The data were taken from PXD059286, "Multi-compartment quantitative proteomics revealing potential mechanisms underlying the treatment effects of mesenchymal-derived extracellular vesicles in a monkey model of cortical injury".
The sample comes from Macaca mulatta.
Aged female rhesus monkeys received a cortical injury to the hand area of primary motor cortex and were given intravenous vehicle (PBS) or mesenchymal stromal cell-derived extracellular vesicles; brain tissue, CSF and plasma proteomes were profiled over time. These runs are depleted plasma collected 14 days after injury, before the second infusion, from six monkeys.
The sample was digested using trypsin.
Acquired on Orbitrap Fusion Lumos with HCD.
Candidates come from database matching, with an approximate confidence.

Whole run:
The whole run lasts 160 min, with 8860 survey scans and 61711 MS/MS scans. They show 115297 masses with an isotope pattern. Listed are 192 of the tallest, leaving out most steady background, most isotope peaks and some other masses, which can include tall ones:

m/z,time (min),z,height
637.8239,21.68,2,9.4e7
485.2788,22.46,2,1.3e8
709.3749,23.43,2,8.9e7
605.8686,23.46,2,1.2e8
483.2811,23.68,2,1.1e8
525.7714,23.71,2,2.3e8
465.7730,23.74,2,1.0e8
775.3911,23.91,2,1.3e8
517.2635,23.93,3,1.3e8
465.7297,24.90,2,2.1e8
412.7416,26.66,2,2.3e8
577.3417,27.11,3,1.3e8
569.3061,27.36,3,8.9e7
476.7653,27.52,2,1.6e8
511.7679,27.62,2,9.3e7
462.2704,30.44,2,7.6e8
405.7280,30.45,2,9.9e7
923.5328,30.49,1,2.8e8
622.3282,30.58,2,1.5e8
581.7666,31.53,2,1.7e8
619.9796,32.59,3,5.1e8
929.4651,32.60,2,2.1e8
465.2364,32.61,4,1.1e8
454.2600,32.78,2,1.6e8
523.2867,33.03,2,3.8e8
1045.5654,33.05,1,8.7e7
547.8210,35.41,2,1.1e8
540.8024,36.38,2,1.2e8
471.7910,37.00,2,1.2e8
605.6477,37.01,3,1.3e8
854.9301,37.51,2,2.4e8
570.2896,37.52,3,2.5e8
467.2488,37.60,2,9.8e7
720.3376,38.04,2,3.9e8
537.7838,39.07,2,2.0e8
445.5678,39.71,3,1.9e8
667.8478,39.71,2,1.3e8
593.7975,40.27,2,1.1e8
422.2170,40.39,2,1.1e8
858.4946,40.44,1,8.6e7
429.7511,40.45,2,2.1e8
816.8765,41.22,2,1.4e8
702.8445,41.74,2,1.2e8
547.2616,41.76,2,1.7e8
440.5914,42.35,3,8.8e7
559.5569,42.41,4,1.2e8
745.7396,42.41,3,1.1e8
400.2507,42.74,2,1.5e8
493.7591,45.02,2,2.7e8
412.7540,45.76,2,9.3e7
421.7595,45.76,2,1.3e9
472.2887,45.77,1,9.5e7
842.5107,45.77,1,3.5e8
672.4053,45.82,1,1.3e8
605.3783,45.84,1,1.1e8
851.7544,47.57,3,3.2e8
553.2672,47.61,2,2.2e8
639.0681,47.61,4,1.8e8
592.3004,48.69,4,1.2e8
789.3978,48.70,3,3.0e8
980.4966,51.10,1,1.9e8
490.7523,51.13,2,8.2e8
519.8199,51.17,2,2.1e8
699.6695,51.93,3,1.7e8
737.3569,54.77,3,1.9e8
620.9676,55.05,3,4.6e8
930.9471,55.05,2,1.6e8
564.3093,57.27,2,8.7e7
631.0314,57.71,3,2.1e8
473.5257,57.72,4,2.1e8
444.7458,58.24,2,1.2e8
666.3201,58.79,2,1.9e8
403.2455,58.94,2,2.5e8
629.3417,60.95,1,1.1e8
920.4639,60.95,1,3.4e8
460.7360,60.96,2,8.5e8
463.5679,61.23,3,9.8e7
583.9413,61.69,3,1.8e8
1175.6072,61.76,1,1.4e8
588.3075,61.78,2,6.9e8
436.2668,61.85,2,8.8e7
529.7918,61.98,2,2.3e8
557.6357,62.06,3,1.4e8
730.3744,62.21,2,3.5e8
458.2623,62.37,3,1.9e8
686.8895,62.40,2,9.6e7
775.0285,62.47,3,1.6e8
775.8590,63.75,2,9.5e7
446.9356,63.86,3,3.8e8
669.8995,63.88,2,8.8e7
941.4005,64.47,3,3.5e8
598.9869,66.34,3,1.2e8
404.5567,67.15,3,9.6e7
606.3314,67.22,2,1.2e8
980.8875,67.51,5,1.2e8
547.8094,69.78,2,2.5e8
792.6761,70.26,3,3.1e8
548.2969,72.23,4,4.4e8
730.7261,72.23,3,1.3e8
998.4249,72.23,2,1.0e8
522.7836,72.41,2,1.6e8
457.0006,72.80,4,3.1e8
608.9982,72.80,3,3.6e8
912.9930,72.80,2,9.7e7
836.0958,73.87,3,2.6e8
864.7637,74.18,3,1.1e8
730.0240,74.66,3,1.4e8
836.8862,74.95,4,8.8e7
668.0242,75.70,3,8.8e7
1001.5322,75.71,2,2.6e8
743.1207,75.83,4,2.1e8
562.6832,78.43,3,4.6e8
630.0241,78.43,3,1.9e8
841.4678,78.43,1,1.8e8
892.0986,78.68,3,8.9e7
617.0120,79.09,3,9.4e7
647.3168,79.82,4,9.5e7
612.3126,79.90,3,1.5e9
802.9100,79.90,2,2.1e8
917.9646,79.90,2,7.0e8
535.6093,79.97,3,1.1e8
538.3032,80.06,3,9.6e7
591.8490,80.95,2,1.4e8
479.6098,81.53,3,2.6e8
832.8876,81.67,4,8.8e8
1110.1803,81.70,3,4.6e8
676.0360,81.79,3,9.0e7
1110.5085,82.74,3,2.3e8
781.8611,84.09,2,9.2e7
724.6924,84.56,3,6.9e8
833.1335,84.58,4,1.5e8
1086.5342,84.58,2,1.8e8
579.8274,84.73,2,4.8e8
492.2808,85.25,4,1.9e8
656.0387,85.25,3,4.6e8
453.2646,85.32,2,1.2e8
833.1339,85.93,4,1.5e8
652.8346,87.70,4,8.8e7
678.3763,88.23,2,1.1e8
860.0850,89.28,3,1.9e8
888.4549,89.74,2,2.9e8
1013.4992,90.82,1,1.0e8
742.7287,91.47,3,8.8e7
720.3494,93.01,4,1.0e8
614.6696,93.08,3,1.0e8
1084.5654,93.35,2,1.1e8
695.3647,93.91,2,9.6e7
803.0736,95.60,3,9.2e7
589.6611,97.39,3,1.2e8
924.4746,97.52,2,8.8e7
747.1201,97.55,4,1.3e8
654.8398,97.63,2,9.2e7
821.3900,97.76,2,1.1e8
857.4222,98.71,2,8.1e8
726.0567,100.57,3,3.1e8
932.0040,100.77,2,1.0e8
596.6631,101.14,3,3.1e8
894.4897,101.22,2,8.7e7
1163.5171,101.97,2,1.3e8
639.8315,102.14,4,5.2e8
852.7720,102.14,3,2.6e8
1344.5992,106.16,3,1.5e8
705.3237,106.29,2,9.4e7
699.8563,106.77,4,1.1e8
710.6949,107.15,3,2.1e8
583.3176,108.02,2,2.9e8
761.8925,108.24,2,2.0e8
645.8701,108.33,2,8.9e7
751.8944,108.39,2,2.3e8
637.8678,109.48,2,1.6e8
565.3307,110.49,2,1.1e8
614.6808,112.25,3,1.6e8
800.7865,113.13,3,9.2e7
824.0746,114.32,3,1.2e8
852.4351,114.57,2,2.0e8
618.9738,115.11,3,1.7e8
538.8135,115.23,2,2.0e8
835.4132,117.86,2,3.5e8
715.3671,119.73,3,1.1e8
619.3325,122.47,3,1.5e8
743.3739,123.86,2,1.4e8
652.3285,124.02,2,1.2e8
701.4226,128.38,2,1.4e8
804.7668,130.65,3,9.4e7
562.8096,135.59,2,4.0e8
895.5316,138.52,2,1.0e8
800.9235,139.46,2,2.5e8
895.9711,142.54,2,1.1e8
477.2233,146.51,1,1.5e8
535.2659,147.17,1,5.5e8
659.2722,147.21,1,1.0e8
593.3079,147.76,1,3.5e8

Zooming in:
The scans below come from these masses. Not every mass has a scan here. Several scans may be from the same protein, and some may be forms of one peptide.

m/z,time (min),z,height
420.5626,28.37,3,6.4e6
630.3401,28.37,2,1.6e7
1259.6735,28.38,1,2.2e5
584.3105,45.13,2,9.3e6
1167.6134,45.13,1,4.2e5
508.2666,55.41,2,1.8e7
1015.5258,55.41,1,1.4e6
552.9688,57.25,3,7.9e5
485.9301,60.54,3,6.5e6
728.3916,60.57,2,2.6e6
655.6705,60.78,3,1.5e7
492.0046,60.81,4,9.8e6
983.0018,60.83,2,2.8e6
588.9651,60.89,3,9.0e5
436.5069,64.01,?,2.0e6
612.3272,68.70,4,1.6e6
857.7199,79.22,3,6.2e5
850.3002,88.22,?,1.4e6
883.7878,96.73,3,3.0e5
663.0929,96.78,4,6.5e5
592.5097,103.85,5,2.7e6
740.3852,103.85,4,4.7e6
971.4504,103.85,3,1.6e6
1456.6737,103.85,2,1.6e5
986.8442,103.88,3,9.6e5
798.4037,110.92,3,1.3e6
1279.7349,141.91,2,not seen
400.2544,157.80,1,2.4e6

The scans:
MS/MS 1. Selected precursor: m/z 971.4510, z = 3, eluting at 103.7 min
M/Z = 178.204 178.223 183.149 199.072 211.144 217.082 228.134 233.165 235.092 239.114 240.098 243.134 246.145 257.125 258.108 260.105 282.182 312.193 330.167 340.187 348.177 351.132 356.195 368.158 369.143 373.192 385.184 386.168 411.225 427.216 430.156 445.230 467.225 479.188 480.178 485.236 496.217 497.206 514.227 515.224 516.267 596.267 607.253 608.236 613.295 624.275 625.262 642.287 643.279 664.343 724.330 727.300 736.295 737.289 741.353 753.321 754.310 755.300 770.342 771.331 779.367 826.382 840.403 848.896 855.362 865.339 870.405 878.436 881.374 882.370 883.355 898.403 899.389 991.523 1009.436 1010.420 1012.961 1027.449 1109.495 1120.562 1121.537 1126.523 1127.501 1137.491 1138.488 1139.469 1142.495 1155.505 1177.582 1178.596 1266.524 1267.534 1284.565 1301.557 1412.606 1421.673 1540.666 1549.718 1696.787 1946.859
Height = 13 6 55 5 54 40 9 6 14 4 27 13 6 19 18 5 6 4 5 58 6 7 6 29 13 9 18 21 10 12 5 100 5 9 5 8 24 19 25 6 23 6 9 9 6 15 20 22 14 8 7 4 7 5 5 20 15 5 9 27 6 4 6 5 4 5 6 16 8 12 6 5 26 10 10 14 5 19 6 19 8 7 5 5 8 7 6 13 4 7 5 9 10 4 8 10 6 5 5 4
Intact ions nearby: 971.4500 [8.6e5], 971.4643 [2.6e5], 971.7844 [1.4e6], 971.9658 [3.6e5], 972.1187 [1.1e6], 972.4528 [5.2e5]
Candidates, best first:
#1 EQQQQEQQQEQQQEQVQMLAPLES - 99%
Explained peaks: 183.149 = int. PL-CO; 211.144 = int. PL; 217.082 = y2-H2O; 228.134 = int. QV; 235.092 = y2; 240.098 = b2-H2O; 243.134 = int. LE; 257.125 = int. QQ; 258.108 = b2; 260.105 = int. QM; 282.182 = int. LAP; 330.167 = y3-H2O; 340.187 = int. PLE; 348.177 = y3; 356.195 = int. QVQ; 368.158 = b3-H2O; 369.143 = b3-NH3; 373.192 = int. QML; 385.184 = int. QQQ; 386.168 = b3; 411.225 = int. APLE; 427.216 = y4-H2O; 445.230 = y4; 485.236 = int. QEQV; 496.217 = b4-H2O; 497.206 = b4-NH3; 514.227 = b4; 516.267 = y5; 624.275 = b5-H2O; 625.262 = b5-NH3; 642.287 = b5; 753.321 = b6-H2O; 771.331 = b6; 881.374 = b7-H2O; 882.370 = b7-NH3; 899.389 = b7; 1009.436 = b8-H2O; 1010.420 = b8-NH3; 1027.449 = b8; 1137.491 = b9-H2O; 1138.488 = b9-NH3; 1155.505 = b9; 1412.606 = b11; 1540.666 = b12

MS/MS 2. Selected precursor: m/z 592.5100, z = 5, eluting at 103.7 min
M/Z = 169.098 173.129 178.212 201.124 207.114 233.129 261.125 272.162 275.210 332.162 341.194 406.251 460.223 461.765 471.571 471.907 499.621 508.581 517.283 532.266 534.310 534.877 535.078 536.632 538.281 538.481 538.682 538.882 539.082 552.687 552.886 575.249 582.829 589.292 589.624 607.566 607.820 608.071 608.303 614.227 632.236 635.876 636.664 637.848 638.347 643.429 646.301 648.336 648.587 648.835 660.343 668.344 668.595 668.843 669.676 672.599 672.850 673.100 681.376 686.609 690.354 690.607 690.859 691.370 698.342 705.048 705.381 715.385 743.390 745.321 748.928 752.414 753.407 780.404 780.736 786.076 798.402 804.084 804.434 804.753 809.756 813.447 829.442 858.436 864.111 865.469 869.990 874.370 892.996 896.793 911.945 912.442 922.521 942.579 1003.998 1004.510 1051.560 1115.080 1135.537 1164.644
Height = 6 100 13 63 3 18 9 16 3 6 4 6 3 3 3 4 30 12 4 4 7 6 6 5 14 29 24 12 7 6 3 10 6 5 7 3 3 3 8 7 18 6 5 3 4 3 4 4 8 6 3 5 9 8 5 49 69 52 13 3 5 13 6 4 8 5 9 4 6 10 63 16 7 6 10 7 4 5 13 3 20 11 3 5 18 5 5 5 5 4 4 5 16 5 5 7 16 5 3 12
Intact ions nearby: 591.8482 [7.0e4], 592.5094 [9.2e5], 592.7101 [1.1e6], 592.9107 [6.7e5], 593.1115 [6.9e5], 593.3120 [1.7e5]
Candidates, best first:
#1 SLAPYAQDAQEKLNHQLEGLAFQMKK - 99%
Explained peaks: 173.129 = a2; 201.124 = b2; 272.162 = b3; 275.210 = y2; 332.162 = int. APY; 341.194 = y5(2+); 406.251 = y3; 460.223 = int. PYAQ; 461.765 = y8(2+); 517.283 = y4-NH3; 534.310 = y4; 538.281 = y23(5+); 538.481 = y23(5+) M+1; 538.682 = y23(5+) M+2; 538.882 = y23(5+) M+3; 575.249 = int. PYAQD; 582.829 = y10(2+); 636.664 = b17(3+); 637.848 = y11-H2O(2+); 638.347 = y11-NH3(2+); 681.376 = y5; 705.048 = y18(3+); 705.381 = y18(3+) M+1; 715.385 = y12(2+); 743.390 = y19(3+); 752.414 = y6; 786.076 = y20(3+); 809.756 = y21(3+); 864.111 = y22(3+); 892.996 = y15(2+); 922.521 = y8; 1051.560 = y9; 1164.644 = y10

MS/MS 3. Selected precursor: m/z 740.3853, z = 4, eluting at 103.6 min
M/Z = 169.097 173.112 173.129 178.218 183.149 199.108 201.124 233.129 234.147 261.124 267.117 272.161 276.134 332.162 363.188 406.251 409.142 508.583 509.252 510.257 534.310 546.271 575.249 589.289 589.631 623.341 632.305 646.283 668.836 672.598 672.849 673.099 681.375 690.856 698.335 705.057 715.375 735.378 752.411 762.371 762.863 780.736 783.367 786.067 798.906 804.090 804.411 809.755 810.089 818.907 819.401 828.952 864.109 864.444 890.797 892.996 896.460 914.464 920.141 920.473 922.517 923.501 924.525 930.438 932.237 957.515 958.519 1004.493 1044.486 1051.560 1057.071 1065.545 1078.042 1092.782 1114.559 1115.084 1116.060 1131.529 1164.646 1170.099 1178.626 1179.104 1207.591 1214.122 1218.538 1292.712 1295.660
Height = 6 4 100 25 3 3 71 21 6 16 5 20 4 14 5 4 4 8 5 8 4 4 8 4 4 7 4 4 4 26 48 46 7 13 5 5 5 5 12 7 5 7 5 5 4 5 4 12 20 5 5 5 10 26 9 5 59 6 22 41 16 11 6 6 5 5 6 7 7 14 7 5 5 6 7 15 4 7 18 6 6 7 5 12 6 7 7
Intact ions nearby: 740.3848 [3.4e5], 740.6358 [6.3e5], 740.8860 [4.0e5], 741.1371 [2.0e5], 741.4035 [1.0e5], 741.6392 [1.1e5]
The same neutral mass as scan 2, in a different charge state and at about the same time. Recurring here: that scan's y9, y10, y12(2+), y15(2+), y18(3+), y20(3+), y21(3+) and y22(3+).
Candidates, best first:
#1 SLAPYAQDAQEKLNHQLEGLAFQMKK - 99%
Explained peaks: 169.097 = int. AP; 173.129 = a2; 201.124 = b2; 233.129 = int. PY-CO; 261.124 = int. PY; 272.161 = b3; 276.134 = int. FQ; 332.162 = int. APY; 406.251 = y3; 534.310 = y4; 575.249 = int. PYAQD; 646.283 = int. PYAQDA; 672.598 = y23(4+); 672.849 = y23(4+) M+1; 673.099 = y23(4+) M+2; 681.375 = y5; 705.057 = y18(3+); 715.375 = y12(2+); 735.378 = y6-NH3; 752.411 = y6; 786.067 = y20(3+); 809.755 = y21(3+); 810.089 = y21(3+) M+1; 828.952 = y14(2+); 864.109 = y22(3+); 864.444 = y22(3+) M+1; 892.996 = y15(2+); 896.460 = y23(3+); 920.141 = y24(3+); 920.473 = y24(3+) M+1; 922.517 = y8; 957.515 = y16(2+); 1051.560 = y9; 1057.071 = y18(2+); 1114.559 = y19(2+); 1164.646 = y10; 1170.099 = y20-NH3(2+); 1178.626 = y20(2+); 1214.122 = y21(2+); 1292.712 = y11; 1295.660 = y22(2+)
Likely also present: M(+15.99)FGSSVTDC(+57.02)SSNFC(+57.02)LFESK, charge 3, m/z 740.31; its peaks: 234.147 = y2; 363.188 = y3; 510.257 = y4; 623.341 = y5; 783.367 = y6; 930.438 = y7; 1044.486 = y8

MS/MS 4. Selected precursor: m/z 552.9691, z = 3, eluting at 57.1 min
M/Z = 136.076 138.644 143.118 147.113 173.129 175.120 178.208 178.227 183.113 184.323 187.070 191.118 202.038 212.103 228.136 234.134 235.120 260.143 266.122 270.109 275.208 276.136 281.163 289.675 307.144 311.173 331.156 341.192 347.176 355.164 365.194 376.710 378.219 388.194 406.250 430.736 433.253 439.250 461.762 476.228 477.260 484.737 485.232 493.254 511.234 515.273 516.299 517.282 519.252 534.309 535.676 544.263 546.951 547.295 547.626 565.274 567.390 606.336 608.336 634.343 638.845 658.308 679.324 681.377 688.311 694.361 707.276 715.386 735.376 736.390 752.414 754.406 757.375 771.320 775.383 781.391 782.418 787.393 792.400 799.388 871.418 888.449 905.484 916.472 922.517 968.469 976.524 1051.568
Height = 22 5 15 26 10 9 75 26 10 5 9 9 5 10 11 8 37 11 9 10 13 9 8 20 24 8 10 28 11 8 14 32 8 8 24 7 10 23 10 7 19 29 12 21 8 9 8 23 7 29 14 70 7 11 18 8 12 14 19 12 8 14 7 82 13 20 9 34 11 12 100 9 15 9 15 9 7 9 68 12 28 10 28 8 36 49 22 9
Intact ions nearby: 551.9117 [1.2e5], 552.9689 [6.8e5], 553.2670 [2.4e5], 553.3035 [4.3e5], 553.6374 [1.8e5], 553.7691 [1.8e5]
Relative to scan 3, the neutral mass is about 1301.63 Da lighter. Shared peaks include scan 3's y3, y4, y5, y6, y8, y9 and y12(2+).
Candidates, best first:
#1 LNHQLEGLAFQMKK - 99%
Explained peaks: 147.113 = y1; 187.070 = int. EG; 228.136 = b2; 260.143 = int. MK; 275.208 = y2; 276.136 = int. FQ; 341.192 = y5(2+); 365.194 = b3; 376.710 = y6(2+); 388.194 = b7-NH3(2+); 406.250 = y3; 433.253 = y7(2+); 461.762 = y8(2+); 476.228 = b4-NH3; 477.260 = y12(3+); 493.254 = b4; 515.273 = y13(3+); 516.299 = y4-H2O; 517.282 = y4-NH3; 534.309 = y4; 547.295 = parent-NH3(3+); 547.626 = parent-NH3(3+) M+1; 606.336 = b5; 681.377 = y5; 715.386 = y12(2+); 735.376 = b6; 752.414 = y6; 775.383 = b7-NH3; 792.400 = b7; 888.449 = b8-NH3; 905.484 = b8; 922.517 = y8; 976.524 = b9; 1051.568 = y9
Likely also present: HPNVFGFC(+57.02)K, charge 2, m/z 553.27; its peaks: 235.120 = b2; 307.144 = y2; 511.234 = y4; 757.375 = y6; 799.388 = b7; 871.418 = y7; 968.469 = y8

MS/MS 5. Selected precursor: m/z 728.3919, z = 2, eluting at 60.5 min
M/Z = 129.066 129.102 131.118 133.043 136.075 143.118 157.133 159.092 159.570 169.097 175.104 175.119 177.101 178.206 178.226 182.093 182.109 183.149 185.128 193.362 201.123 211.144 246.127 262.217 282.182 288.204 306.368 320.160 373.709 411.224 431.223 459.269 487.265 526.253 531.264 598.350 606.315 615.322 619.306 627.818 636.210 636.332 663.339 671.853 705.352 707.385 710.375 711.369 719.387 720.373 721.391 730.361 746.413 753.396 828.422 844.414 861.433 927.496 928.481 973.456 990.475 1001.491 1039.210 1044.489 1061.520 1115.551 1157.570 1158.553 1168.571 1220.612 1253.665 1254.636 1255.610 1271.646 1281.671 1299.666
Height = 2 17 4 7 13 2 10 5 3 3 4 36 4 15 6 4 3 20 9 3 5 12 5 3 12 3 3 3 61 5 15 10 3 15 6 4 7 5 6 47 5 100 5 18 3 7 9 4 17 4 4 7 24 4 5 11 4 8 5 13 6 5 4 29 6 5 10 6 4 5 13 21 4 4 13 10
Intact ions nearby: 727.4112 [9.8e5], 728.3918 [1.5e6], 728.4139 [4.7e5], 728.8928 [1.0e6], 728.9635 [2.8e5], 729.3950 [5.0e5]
Candidates, best first:
#1 LAPLAEDMRGNLR - 99%
Explained peaks: 157.133 = a2; 169.097 = int. AP; 175.119 = y1; 183.149 = int. PL-CO; 185.128 = b2; 211.144 = int. PL; 282.182 = b3; 288.204 = y2; 373.709 = y6(2+); 411.224 = int. PLAE; 431.223 = y7(2+); 459.269 = y4; 526.253 = int. PLAED; 531.264 = y9(2+); 598.350 = y5-NH3; 627.818 = y11-NH3(2+); 636.332 = y11(2+); 663.339 = y12-NH3(2+); 671.853 = y12(2+); 710.375 = b7; 719.387 = parent-H2O(2+); 746.413 = y6; 844.414 = y7-NH3; 861.433 = y7; 973.456 = y8-NH3; 990.475 = y8; 1044.489 = y9-NH3; 1061.520 = y9; 1157.570 = y10-NH3; 1168.571 = b11; 1253.665 = a12; 1254.636 = y11-NH3; 1271.646 = y11; 1281.671 = b12

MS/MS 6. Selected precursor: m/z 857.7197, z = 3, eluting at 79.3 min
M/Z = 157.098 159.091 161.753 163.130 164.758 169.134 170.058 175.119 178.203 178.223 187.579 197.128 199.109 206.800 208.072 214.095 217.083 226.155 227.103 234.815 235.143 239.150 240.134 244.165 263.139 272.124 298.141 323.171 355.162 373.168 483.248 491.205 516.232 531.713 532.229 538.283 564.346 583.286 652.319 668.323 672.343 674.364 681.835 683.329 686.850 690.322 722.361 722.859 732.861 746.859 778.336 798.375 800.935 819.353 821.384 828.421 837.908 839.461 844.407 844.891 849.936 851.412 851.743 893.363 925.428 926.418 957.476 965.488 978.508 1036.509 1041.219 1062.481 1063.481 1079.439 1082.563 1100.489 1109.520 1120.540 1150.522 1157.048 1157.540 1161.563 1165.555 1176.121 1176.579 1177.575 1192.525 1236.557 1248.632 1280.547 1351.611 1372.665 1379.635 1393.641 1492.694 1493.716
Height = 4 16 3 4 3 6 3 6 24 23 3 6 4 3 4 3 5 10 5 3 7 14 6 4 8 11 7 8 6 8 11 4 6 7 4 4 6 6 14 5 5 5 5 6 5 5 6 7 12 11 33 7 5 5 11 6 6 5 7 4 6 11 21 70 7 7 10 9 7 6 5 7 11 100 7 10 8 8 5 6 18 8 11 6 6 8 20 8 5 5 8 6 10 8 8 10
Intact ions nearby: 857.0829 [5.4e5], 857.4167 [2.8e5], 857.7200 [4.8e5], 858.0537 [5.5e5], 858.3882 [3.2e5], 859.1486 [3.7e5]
Candidates, best first: unassigned

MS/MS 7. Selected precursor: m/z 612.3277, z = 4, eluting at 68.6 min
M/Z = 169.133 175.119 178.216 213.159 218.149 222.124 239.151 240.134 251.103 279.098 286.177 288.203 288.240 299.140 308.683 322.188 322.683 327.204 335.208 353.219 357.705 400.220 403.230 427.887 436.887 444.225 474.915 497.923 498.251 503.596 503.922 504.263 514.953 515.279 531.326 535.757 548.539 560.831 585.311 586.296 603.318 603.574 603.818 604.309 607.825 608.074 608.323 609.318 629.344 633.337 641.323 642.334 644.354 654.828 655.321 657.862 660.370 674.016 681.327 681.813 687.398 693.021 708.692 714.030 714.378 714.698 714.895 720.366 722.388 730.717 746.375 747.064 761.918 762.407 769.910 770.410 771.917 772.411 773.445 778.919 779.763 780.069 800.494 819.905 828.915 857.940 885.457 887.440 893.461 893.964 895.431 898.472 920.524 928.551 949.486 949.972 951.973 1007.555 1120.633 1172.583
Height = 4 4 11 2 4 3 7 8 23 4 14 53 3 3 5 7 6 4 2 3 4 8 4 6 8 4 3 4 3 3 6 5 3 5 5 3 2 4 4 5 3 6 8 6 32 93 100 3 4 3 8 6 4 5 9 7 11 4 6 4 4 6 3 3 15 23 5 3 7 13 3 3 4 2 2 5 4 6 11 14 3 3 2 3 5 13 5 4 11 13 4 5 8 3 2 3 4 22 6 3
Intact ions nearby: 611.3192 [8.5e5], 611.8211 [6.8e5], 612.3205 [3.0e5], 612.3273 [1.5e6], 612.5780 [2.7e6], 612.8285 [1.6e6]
Candidates, best first:
#1 QKLGPHAGDVEGHLSFLEKDLR - 99%
Explained peaks: 175.119 = y1; 239.151 = b2-H2O; 240.134 = b2-NH3; 288.203 = y2; 322.188 = b6-H2O(2+); 322.683 = b6-NH3(2+); 353.219 = b3-NH3; 357.705 = b7-H2O(2+); 403.230 = y3; 444.225 = b9-NH3(2+); 514.953 = y13(3+); 531.326 = y4; 560.831 = y9(2+); 586.296 = b12-H2O(2+); 607.825 = parent-H2O(4+); 608.074 = parent-NH3(4+); 608.323 = parent-NH3(4+) M+1; 629.344 = y10(2+); 644.354 = b6-NH3; 654.828 = b13-H2O(2+); 655.321 = b13-NH3(2+); 657.862 = y11(2+); 660.370 = y5; 674.016 = y18(3+); 693.021 = y19(3+); 720.366 = b14(2+); 722.388 = y12(2+); 730.717 = y20(3+); 771.917 = y13(2+); 772.411 = b8-NH3; 773.445 = y6; 828.915 = b16-NH3(2+); 857.940 = y15(2+); 885.457 = b17-NH3(2+); 887.440 = b9-NH3; 893.461 = y16(2+); 893.964 = b17(2+); 920.524 = y7; 949.486 = b18-H2O(2+); 949.972 = b18-NH3(2+); 1007.555 = y8; 1120.633 = y9; 1172.583 = b12-NH3

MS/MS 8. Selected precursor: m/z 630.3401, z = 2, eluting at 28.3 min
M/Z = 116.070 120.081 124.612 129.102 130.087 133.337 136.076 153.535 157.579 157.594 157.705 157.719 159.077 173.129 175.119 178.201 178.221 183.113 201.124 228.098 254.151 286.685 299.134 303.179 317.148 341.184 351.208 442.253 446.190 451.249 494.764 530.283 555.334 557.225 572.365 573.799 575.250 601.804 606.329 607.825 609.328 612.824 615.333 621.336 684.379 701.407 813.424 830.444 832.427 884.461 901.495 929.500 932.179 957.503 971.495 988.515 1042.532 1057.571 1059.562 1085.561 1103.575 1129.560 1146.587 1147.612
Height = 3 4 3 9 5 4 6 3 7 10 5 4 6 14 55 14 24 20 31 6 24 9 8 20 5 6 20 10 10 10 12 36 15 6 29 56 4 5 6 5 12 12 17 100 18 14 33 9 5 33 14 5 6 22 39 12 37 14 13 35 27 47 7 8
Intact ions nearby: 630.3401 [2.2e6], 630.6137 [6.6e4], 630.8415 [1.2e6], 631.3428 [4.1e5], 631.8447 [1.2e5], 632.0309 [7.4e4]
Candidates, best first:
#1 ISASAEELRQR - 99%
Explained peaks: 159.077 = int. SA; 173.129 = a2; 175.119 = y1; 183.113 = b2-H2O; 201.124 = b2; 254.151 = b3-H2O; 303.179 = y2; 317.148 = int. SASA; 341.184 = b4-H2O; 351.208 = y5(2+); 442.253 = y3-NH3; 451.249 = y7(2+); 494.764 = y8(2+); 530.283 = y9(2+); 555.334 = y4-NH3; 572.365 = y4; 573.799 = y10(2+); 621.336 = parent-H2O(2+); 684.379 = y5-NH3; 701.407 = y5; 813.424 = y6-NH3; 830.444 = y6; 884.461 = y7-NH3; 901.495 = y7; 957.503 = b9; 971.495 = y8-NH3; 988.515 = y8; 1042.532 = y9-NH3; 1057.571 = a10; 1059.562 = y9; 1085.561 = b10; 1129.560 = y10-NH3; 1146.587 = y10

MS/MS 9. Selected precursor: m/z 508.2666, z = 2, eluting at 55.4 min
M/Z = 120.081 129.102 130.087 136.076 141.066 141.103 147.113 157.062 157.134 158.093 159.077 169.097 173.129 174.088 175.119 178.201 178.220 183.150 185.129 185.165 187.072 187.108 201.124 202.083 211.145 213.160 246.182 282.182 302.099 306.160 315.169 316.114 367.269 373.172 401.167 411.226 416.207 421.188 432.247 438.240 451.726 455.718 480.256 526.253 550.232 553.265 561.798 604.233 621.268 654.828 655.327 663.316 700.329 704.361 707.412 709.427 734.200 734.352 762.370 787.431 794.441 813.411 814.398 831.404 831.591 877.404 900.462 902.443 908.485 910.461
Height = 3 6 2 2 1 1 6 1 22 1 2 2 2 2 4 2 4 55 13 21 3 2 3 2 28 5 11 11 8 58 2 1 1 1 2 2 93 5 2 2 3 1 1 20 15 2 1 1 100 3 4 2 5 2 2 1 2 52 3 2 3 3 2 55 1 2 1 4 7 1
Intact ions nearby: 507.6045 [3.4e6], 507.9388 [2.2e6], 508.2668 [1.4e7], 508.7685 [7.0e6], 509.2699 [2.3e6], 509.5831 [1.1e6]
Relative to scan 5, this peptide measures about 440.25 Da lighter. Shared peaks include that scan's b2, b3 and y1. Moved by the same mass: scan 5's y6 to 306.160 (y2 here), y7 to 421.188 (y3 here), y8 to 550.232 (y4 here), y9 to 621.268 (y5 here), y11 to 831.404 (y7 here).
Candidates, best first:
#1 LAPLAEDMR - 99%
Explained peaks: 141.103 = int. AP-CO; 157.134 = a2; 158.093 = y1-NH3; 169.097 = int. AP; 175.119 = y1; 183.150 = int. PL-CO; 185.129 = b2; 211.145 = int. PL; 282.182 = b3; 306.160 = y2; 316.114 = int. AED; 411.226 = int. PLAE; 416.207 = y7(2+); 421.188 = y3; 451.726 = y8(2+); 526.253 = int. PLAED; 550.232 = y4; 621.268 = y5; 734.352 = y6; 831.404 = y7; 902.443 = y8
Likely also present: LVGEDVNSFKADVK, charge 3, m/z 507.60; its peaks: 147.113 = y1; 213.160 = b2; 246.182 = y2; 432.247 = y4; 707.412 = y6; 794.441 = y7; 814.398 = b8; 908.485 = y8

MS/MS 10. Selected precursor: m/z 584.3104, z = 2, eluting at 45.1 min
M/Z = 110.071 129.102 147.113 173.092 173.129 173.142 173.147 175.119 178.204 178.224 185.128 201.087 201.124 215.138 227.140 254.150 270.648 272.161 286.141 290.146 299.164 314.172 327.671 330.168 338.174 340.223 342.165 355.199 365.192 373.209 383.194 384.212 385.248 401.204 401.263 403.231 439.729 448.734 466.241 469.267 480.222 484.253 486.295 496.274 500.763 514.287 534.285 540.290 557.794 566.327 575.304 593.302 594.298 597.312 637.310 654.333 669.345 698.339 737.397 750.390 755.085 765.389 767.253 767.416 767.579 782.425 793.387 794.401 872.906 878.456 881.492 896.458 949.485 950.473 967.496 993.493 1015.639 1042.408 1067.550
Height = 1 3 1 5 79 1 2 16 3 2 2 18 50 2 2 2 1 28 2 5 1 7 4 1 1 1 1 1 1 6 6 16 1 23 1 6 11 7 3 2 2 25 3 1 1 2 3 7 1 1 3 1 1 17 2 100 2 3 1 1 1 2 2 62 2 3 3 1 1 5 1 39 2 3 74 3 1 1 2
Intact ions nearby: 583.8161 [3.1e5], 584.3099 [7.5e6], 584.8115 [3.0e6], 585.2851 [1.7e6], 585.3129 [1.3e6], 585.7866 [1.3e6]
Candidates, best first:
#1 SLAELGGHLDR - 99%
Explained peaks: 110.071 = H immonium; 173.092 = int. AE-CO; 173.129 = a2; 175.119 = y1; 185.128 = int. LA; 201.087 = int. AE; 201.124 = b2; 254.150 = b3-H2O; 272.161 = b3; 290.146 = y2; 314.172 = int. LAE; 327.671 = y6(2+); 365.192 = int. LGGH; 373.209 = a4; 384.212 = y7(2+); 401.204 = b4; 403.231 = y3; 439.729 = y8-H2O(2+); 448.734 = y8(2+); 484.253 = y9(2+); 486.295 = a5; 496.274 = b5-H2O; 514.287 = b5; 540.290 = y4; 575.304 = parent-H2O(2+); 597.312 = y5; 637.310 = y6-NH3; 654.333 = y6; 737.397 = a8; 750.390 = y7-NH3; 765.389 = b8; 767.416 = y7; 896.458 = y8; 949.485 = y9-H2O; 950.473 = y9-NH3; 967.496 = y9; 993.493 = b10

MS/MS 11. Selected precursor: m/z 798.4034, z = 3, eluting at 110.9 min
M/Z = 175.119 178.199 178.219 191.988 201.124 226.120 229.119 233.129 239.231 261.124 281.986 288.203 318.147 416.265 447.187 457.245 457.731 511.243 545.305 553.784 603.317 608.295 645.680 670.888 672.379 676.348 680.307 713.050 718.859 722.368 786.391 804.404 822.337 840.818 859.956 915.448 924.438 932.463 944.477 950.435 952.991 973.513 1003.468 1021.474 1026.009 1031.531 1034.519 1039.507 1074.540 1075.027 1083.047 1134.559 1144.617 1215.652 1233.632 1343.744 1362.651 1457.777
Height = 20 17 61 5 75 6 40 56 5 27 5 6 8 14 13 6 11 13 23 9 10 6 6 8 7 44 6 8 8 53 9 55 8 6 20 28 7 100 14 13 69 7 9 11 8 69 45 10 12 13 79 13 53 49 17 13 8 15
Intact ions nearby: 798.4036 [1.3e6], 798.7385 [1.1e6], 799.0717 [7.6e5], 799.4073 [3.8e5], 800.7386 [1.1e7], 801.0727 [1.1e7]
Candidates, best first:
#1 VEPYGENFNKALVQQMEQLR - 99%
Explained peaks: 175.119 = y1; 201.124 = a2; 229.119 = b2; 233.129 = int. PY-CO; 261.124 = int. PY; 288.203 = y2; 318.147 = int. PYG; 416.265 = y3; 447.187 = int. EPYG; 457.731 = y7-H2O(2+); 545.305 = y4; 672.379 = y11(2+); 676.348 = y5; 722.368 = b13-H2O(2+); 786.391 = y6-H2O; 804.404 = y6; 859.956 = y14(2+); 932.463 = y7; 944.477 = y16-NH3(2+); 952.991 = y16(2+); 1026.009 = y17-NH3(2+); 1031.531 = y8; 1034.519 = y17(2+); 1074.540 = y18-NH3(2+); 1083.047 = y18(2+); 1144.617 = y9; 1215.652 = y10; 1343.744 = y11

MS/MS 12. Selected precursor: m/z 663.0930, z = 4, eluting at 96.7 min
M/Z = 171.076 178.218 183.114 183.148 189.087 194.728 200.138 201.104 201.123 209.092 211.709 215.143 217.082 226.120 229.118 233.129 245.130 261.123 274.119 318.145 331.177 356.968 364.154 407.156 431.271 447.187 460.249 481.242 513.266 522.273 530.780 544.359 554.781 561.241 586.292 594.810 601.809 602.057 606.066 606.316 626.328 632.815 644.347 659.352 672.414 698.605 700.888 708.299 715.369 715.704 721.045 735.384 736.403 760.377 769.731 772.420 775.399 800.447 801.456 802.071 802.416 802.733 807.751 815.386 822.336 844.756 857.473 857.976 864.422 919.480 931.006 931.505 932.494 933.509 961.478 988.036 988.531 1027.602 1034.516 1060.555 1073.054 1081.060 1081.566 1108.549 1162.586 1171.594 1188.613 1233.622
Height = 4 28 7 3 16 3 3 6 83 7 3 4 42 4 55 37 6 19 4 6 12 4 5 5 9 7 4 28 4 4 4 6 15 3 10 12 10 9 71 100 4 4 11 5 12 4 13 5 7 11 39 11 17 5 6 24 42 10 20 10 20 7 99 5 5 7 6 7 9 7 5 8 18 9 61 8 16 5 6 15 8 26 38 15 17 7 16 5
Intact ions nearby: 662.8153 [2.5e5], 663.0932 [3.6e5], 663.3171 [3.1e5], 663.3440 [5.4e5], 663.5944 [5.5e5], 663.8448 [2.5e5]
Compared with scan 11, the neutral mass is about 256.15 Da heavier. Shared peaks include that scan's b2. Shifted by that mass: scan 11's y1 to 431.271 (y3 here), y2 to 544.359 (y4 here), y3 to 672.414 (y5 here), y4 to 801.456 (y6 here), y5 to 932.494 (y7 here).
Candidates, best first:
#1 VEPYGENFNKALVQQMEQLRQK - 99%
Explained peaks: 200.138 = int. KA; 201.123 = a2; 229.118 = b2; 233.129 = int. PY-CO; 261.123 = int. PY; 318.145 = int. PYG; 431.271 = y3; 447.187 = int. EPYG; 522.273 = y8-NH3(2+); 530.780 = y8(2+); 544.359 = y4; 586.292 = y9-NH3(2+); 594.810 = y9(2+); 606.066 = y20(4+); 606.316 = y20(4+) M+1; 644.347 = y10(2+); 672.414 = y5; 700.888 = y11(2+); 708.299 = int. PYGENF; 721.045 = y18(3+); 736.403 = y12(2+); 775.399 = y19(3+); 800.447 = y13(2+); 801.456 = y6; 807.751 = y20(3+); 857.473 = y14(2+); 857.976 = y14(2+) M+1; 931.006 = y15(2+); 931.505 = y15(2+) M+1; 932.494 = y7; 988.036 = y16(2+); 988.531 = y16(2+) M+1; 1060.555 = y8; 1081.060 = y18(2+); 1081.566 = y18(2+) M+1; 1162.586 = y19(2+); 1171.594 = y9-NH3; 1188.613 = y9

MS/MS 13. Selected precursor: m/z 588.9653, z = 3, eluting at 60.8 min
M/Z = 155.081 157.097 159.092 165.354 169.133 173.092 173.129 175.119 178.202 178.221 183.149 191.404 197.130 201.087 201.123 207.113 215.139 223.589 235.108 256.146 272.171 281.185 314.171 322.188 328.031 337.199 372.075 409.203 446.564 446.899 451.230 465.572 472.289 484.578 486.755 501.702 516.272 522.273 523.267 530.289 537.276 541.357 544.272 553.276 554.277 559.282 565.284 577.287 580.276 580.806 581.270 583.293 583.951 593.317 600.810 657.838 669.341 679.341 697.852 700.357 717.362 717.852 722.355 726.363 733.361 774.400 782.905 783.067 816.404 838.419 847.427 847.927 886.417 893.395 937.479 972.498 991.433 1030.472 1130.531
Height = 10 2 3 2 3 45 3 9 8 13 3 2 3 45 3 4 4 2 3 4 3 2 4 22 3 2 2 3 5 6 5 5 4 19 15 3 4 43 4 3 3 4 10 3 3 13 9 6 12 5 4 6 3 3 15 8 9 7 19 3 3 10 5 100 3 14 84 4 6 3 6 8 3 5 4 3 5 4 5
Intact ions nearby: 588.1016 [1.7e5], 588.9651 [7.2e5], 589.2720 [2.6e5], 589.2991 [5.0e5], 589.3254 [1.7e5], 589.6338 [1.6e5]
Candidates, best first:
#1 AELGGHLDRHVEEFR - 99%
Explained peaks: 173.092 = a2; 175.119 = y1; 201.087 = b2; 314.171 = b3; 322.188 = y2; 451.230 = y3; 484.578 = y12(3+); 486.755 = y7(2+); 522.273 = y13(3+); 544.272 = y8(2+); 565.284 = y14(3+); 580.276 = y4; 583.293 = parent-NH3(3+); 593.317 = b11(2+); 600.810 = y9(2+); 657.838 = b12(2+); 669.341 = y10(2+); 679.341 = y5; 697.852 = y11(2+); 717.362 = y12-H2O(2+); 717.852 = y12-NH3(2+); 722.355 = b13(2+); 726.363 = y12(2+); 782.905 = y13(2+); 816.404 = y6; 838.419 = y14-H2O(2+); 847.427 = y14(2+); 847.927 = y14(2+) M+1; 972.498 = y7

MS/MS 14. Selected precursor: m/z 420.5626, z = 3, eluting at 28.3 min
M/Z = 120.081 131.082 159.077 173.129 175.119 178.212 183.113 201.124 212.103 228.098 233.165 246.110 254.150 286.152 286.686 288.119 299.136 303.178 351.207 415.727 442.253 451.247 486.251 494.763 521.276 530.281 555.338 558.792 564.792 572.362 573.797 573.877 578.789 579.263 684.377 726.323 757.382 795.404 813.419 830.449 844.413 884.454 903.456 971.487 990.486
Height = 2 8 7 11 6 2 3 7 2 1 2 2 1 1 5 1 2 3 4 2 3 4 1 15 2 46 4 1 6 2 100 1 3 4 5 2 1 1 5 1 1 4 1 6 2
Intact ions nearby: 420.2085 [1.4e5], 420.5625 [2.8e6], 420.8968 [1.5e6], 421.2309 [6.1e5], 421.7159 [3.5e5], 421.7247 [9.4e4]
The same neutral mass as scan 8, in a different charge state and at about the same time. Recurring here: that scan's y2, y4, y5(2+), y6, y7(2+), y8(2+), y9(2+) and y10(2+).
Candidates, best first:
#1 ISASAEELRQR - 99%
Explained peaks: 131.082 = int. SA-CO; 159.077 = int. SA; 173.129 = a2; 175.119 = y1; 183.113 = b2-H2O; 201.124 = b2; 228.098 = int. SAS-H2O; 246.110 = int. SAS; 254.150 = b3-H2O; 286.152 = y2-NH3; 286.686 = y4(2+); 288.119 = int. SAE; 303.178 = y2; 351.207 = y5(2+); 415.727 = y6(2+); 442.253 = y3-NH3; 451.247 = y7(2+); 486.251 = y8-NH3(2+); 494.763 = y8(2+); 521.276 = y9-H2O(2+); 530.281 = y9(2+); 555.338 = y4-NH3; 564.792 = y10-H2O(2+); 572.362 = y4; 573.797 = y10(2+); 684.377 = y5-NH3; 813.419 = y6-NH3; 830.449 = y6; 884.454 = y7-NH3; 971.487 = y8-NH3

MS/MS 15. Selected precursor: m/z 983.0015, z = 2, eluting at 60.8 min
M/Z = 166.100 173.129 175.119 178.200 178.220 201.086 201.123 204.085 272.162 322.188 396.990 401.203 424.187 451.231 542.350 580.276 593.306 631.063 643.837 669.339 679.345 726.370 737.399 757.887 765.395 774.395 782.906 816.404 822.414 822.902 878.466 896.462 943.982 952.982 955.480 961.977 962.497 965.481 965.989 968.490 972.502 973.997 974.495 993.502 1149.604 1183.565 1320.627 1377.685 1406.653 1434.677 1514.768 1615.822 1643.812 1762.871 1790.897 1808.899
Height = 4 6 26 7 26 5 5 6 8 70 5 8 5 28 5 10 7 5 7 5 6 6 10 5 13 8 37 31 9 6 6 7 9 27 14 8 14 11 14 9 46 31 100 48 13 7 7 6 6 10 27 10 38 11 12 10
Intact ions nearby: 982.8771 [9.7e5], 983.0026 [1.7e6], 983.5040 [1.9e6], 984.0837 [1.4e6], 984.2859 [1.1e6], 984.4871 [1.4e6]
Compared with scan 13, the neutral mass is about 200.11 Da heavier. The peaks in common include scan 13's y3, y4, y5, y6, y7, y10(2+), y12(2+) and y13(2+). Moved by the same mass, divided by the ion's charge: scan 13's b2 to 401.203 (b4 here), b12(2+) to 757.887 (b14(2+) here), b13(2+) to 822.414 (b15(2+) here).
Candidates, best first:
#1 SLAELGGHLDRHVEEFR - 99%
Explained peaks: 173.129 = a2; 175.119 = y1; 201.086 = int. AE; 201.123 = b2; 272.162 = b3; 322.188 = y2; 401.203 = b4; 451.231 = y3; 580.276 = y4; 643.837 = b12(2+); 669.339 = y10(2+); 679.345 = y5; 726.370 = y12(2+); 737.399 = a8; 757.887 = b14(2+); 765.395 = b8; 774.395 = y13-NH3(2+); 782.906 = y13(2+); 816.404 = y6; 822.414 = b15(2+); 878.466 = b9; 955.480 = y7-NH3; 972.502 = y7; 973.997 = parent-H2O(2+); 974.495 = parent-NH3(2+); 993.502 = b10; 1149.604 = b11; 1320.627 = y10-NH3; 1377.685 = y11-NH3; 1434.677 = y12-NH3; 1514.768 = b14; 1615.822 = a15; 1643.812 = b15; 1790.897 = b16

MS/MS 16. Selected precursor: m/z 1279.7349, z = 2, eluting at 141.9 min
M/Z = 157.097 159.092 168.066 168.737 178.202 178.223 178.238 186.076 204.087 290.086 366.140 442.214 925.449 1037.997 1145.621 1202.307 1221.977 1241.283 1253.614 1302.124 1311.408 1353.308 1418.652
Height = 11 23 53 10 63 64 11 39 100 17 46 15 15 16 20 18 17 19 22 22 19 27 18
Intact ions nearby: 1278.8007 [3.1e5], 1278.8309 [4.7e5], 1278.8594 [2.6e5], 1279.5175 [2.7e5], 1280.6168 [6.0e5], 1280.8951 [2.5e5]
Candidates, best first: no peptide assigned

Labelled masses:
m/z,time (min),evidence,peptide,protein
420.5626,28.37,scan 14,ISASAEELRQR,APOA4
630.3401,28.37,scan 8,ISASAEELRQR,APOA4
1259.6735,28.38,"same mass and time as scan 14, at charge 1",ISASAEELRQR,APOA4
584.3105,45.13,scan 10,SLAELGGHLDR,APOA4
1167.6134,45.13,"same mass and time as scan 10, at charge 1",SLAELGGHLDR,APOA4
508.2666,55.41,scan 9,LAPLAEDMR,APOA4
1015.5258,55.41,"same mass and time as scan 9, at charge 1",LAPLAEDMR,APOA4
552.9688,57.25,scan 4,LNHQLEGLAFQMKK,APOA4
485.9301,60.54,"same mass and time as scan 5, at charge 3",LAPLAEDMRGNLR,APOA4
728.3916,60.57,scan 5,LAPLAEDMRGNLR,APOA4
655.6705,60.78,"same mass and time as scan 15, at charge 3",SLAELGGHLDRHVEEFR,APOA4
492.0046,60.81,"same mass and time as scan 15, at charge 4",SLAELGGHLDRHVEEFR,APOA4
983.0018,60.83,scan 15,SLAELGGHLDRHVEEFR,APOA4
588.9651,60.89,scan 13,AELGGHLDRHVEEFR,APOA4
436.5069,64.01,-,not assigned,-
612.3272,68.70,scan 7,QKLGPHAGDVEGHLSFLEKDLR,APOA4
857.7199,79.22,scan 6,not assigned,-
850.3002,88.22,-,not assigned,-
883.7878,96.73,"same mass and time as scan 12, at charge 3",VEPYGENFNKALVQQMEQLRQK,APOA4
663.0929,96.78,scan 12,VEPYGENFNKALVQQMEQLRQK,APOA4
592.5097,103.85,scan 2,SLAPYAQDAQEKLNHQLEGLAFQMKK,APOA4
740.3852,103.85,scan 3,SLAPYAQDAQEKLNHQLEGLAFQMKK,APOA4
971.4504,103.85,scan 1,EQQQQEQQQEQQQEQVQMLAPLES,APOA4
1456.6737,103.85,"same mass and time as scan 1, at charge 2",EQQQQEQQQEQQQEQVQMLAPLES,APOA4
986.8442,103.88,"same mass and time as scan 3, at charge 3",SLAPYAQDAQEKLNHQLEGLAFQMKK,APOA4
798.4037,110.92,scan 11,VEPYGENFNKALVQQMEQLR,APOA4
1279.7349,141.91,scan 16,not assigned,-
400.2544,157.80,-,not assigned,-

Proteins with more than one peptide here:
- Scans 1, 2, 3, 4, 5, 7, 8, 9, 10, 11, 12, 13, 14 and 15: 12 peptides of Apolipoprotein A-IV (APOA4, F7FQN6). These scans cover residues 222-247, 256-279, 288-304, 307-348 and 418-441 of its 441 residues.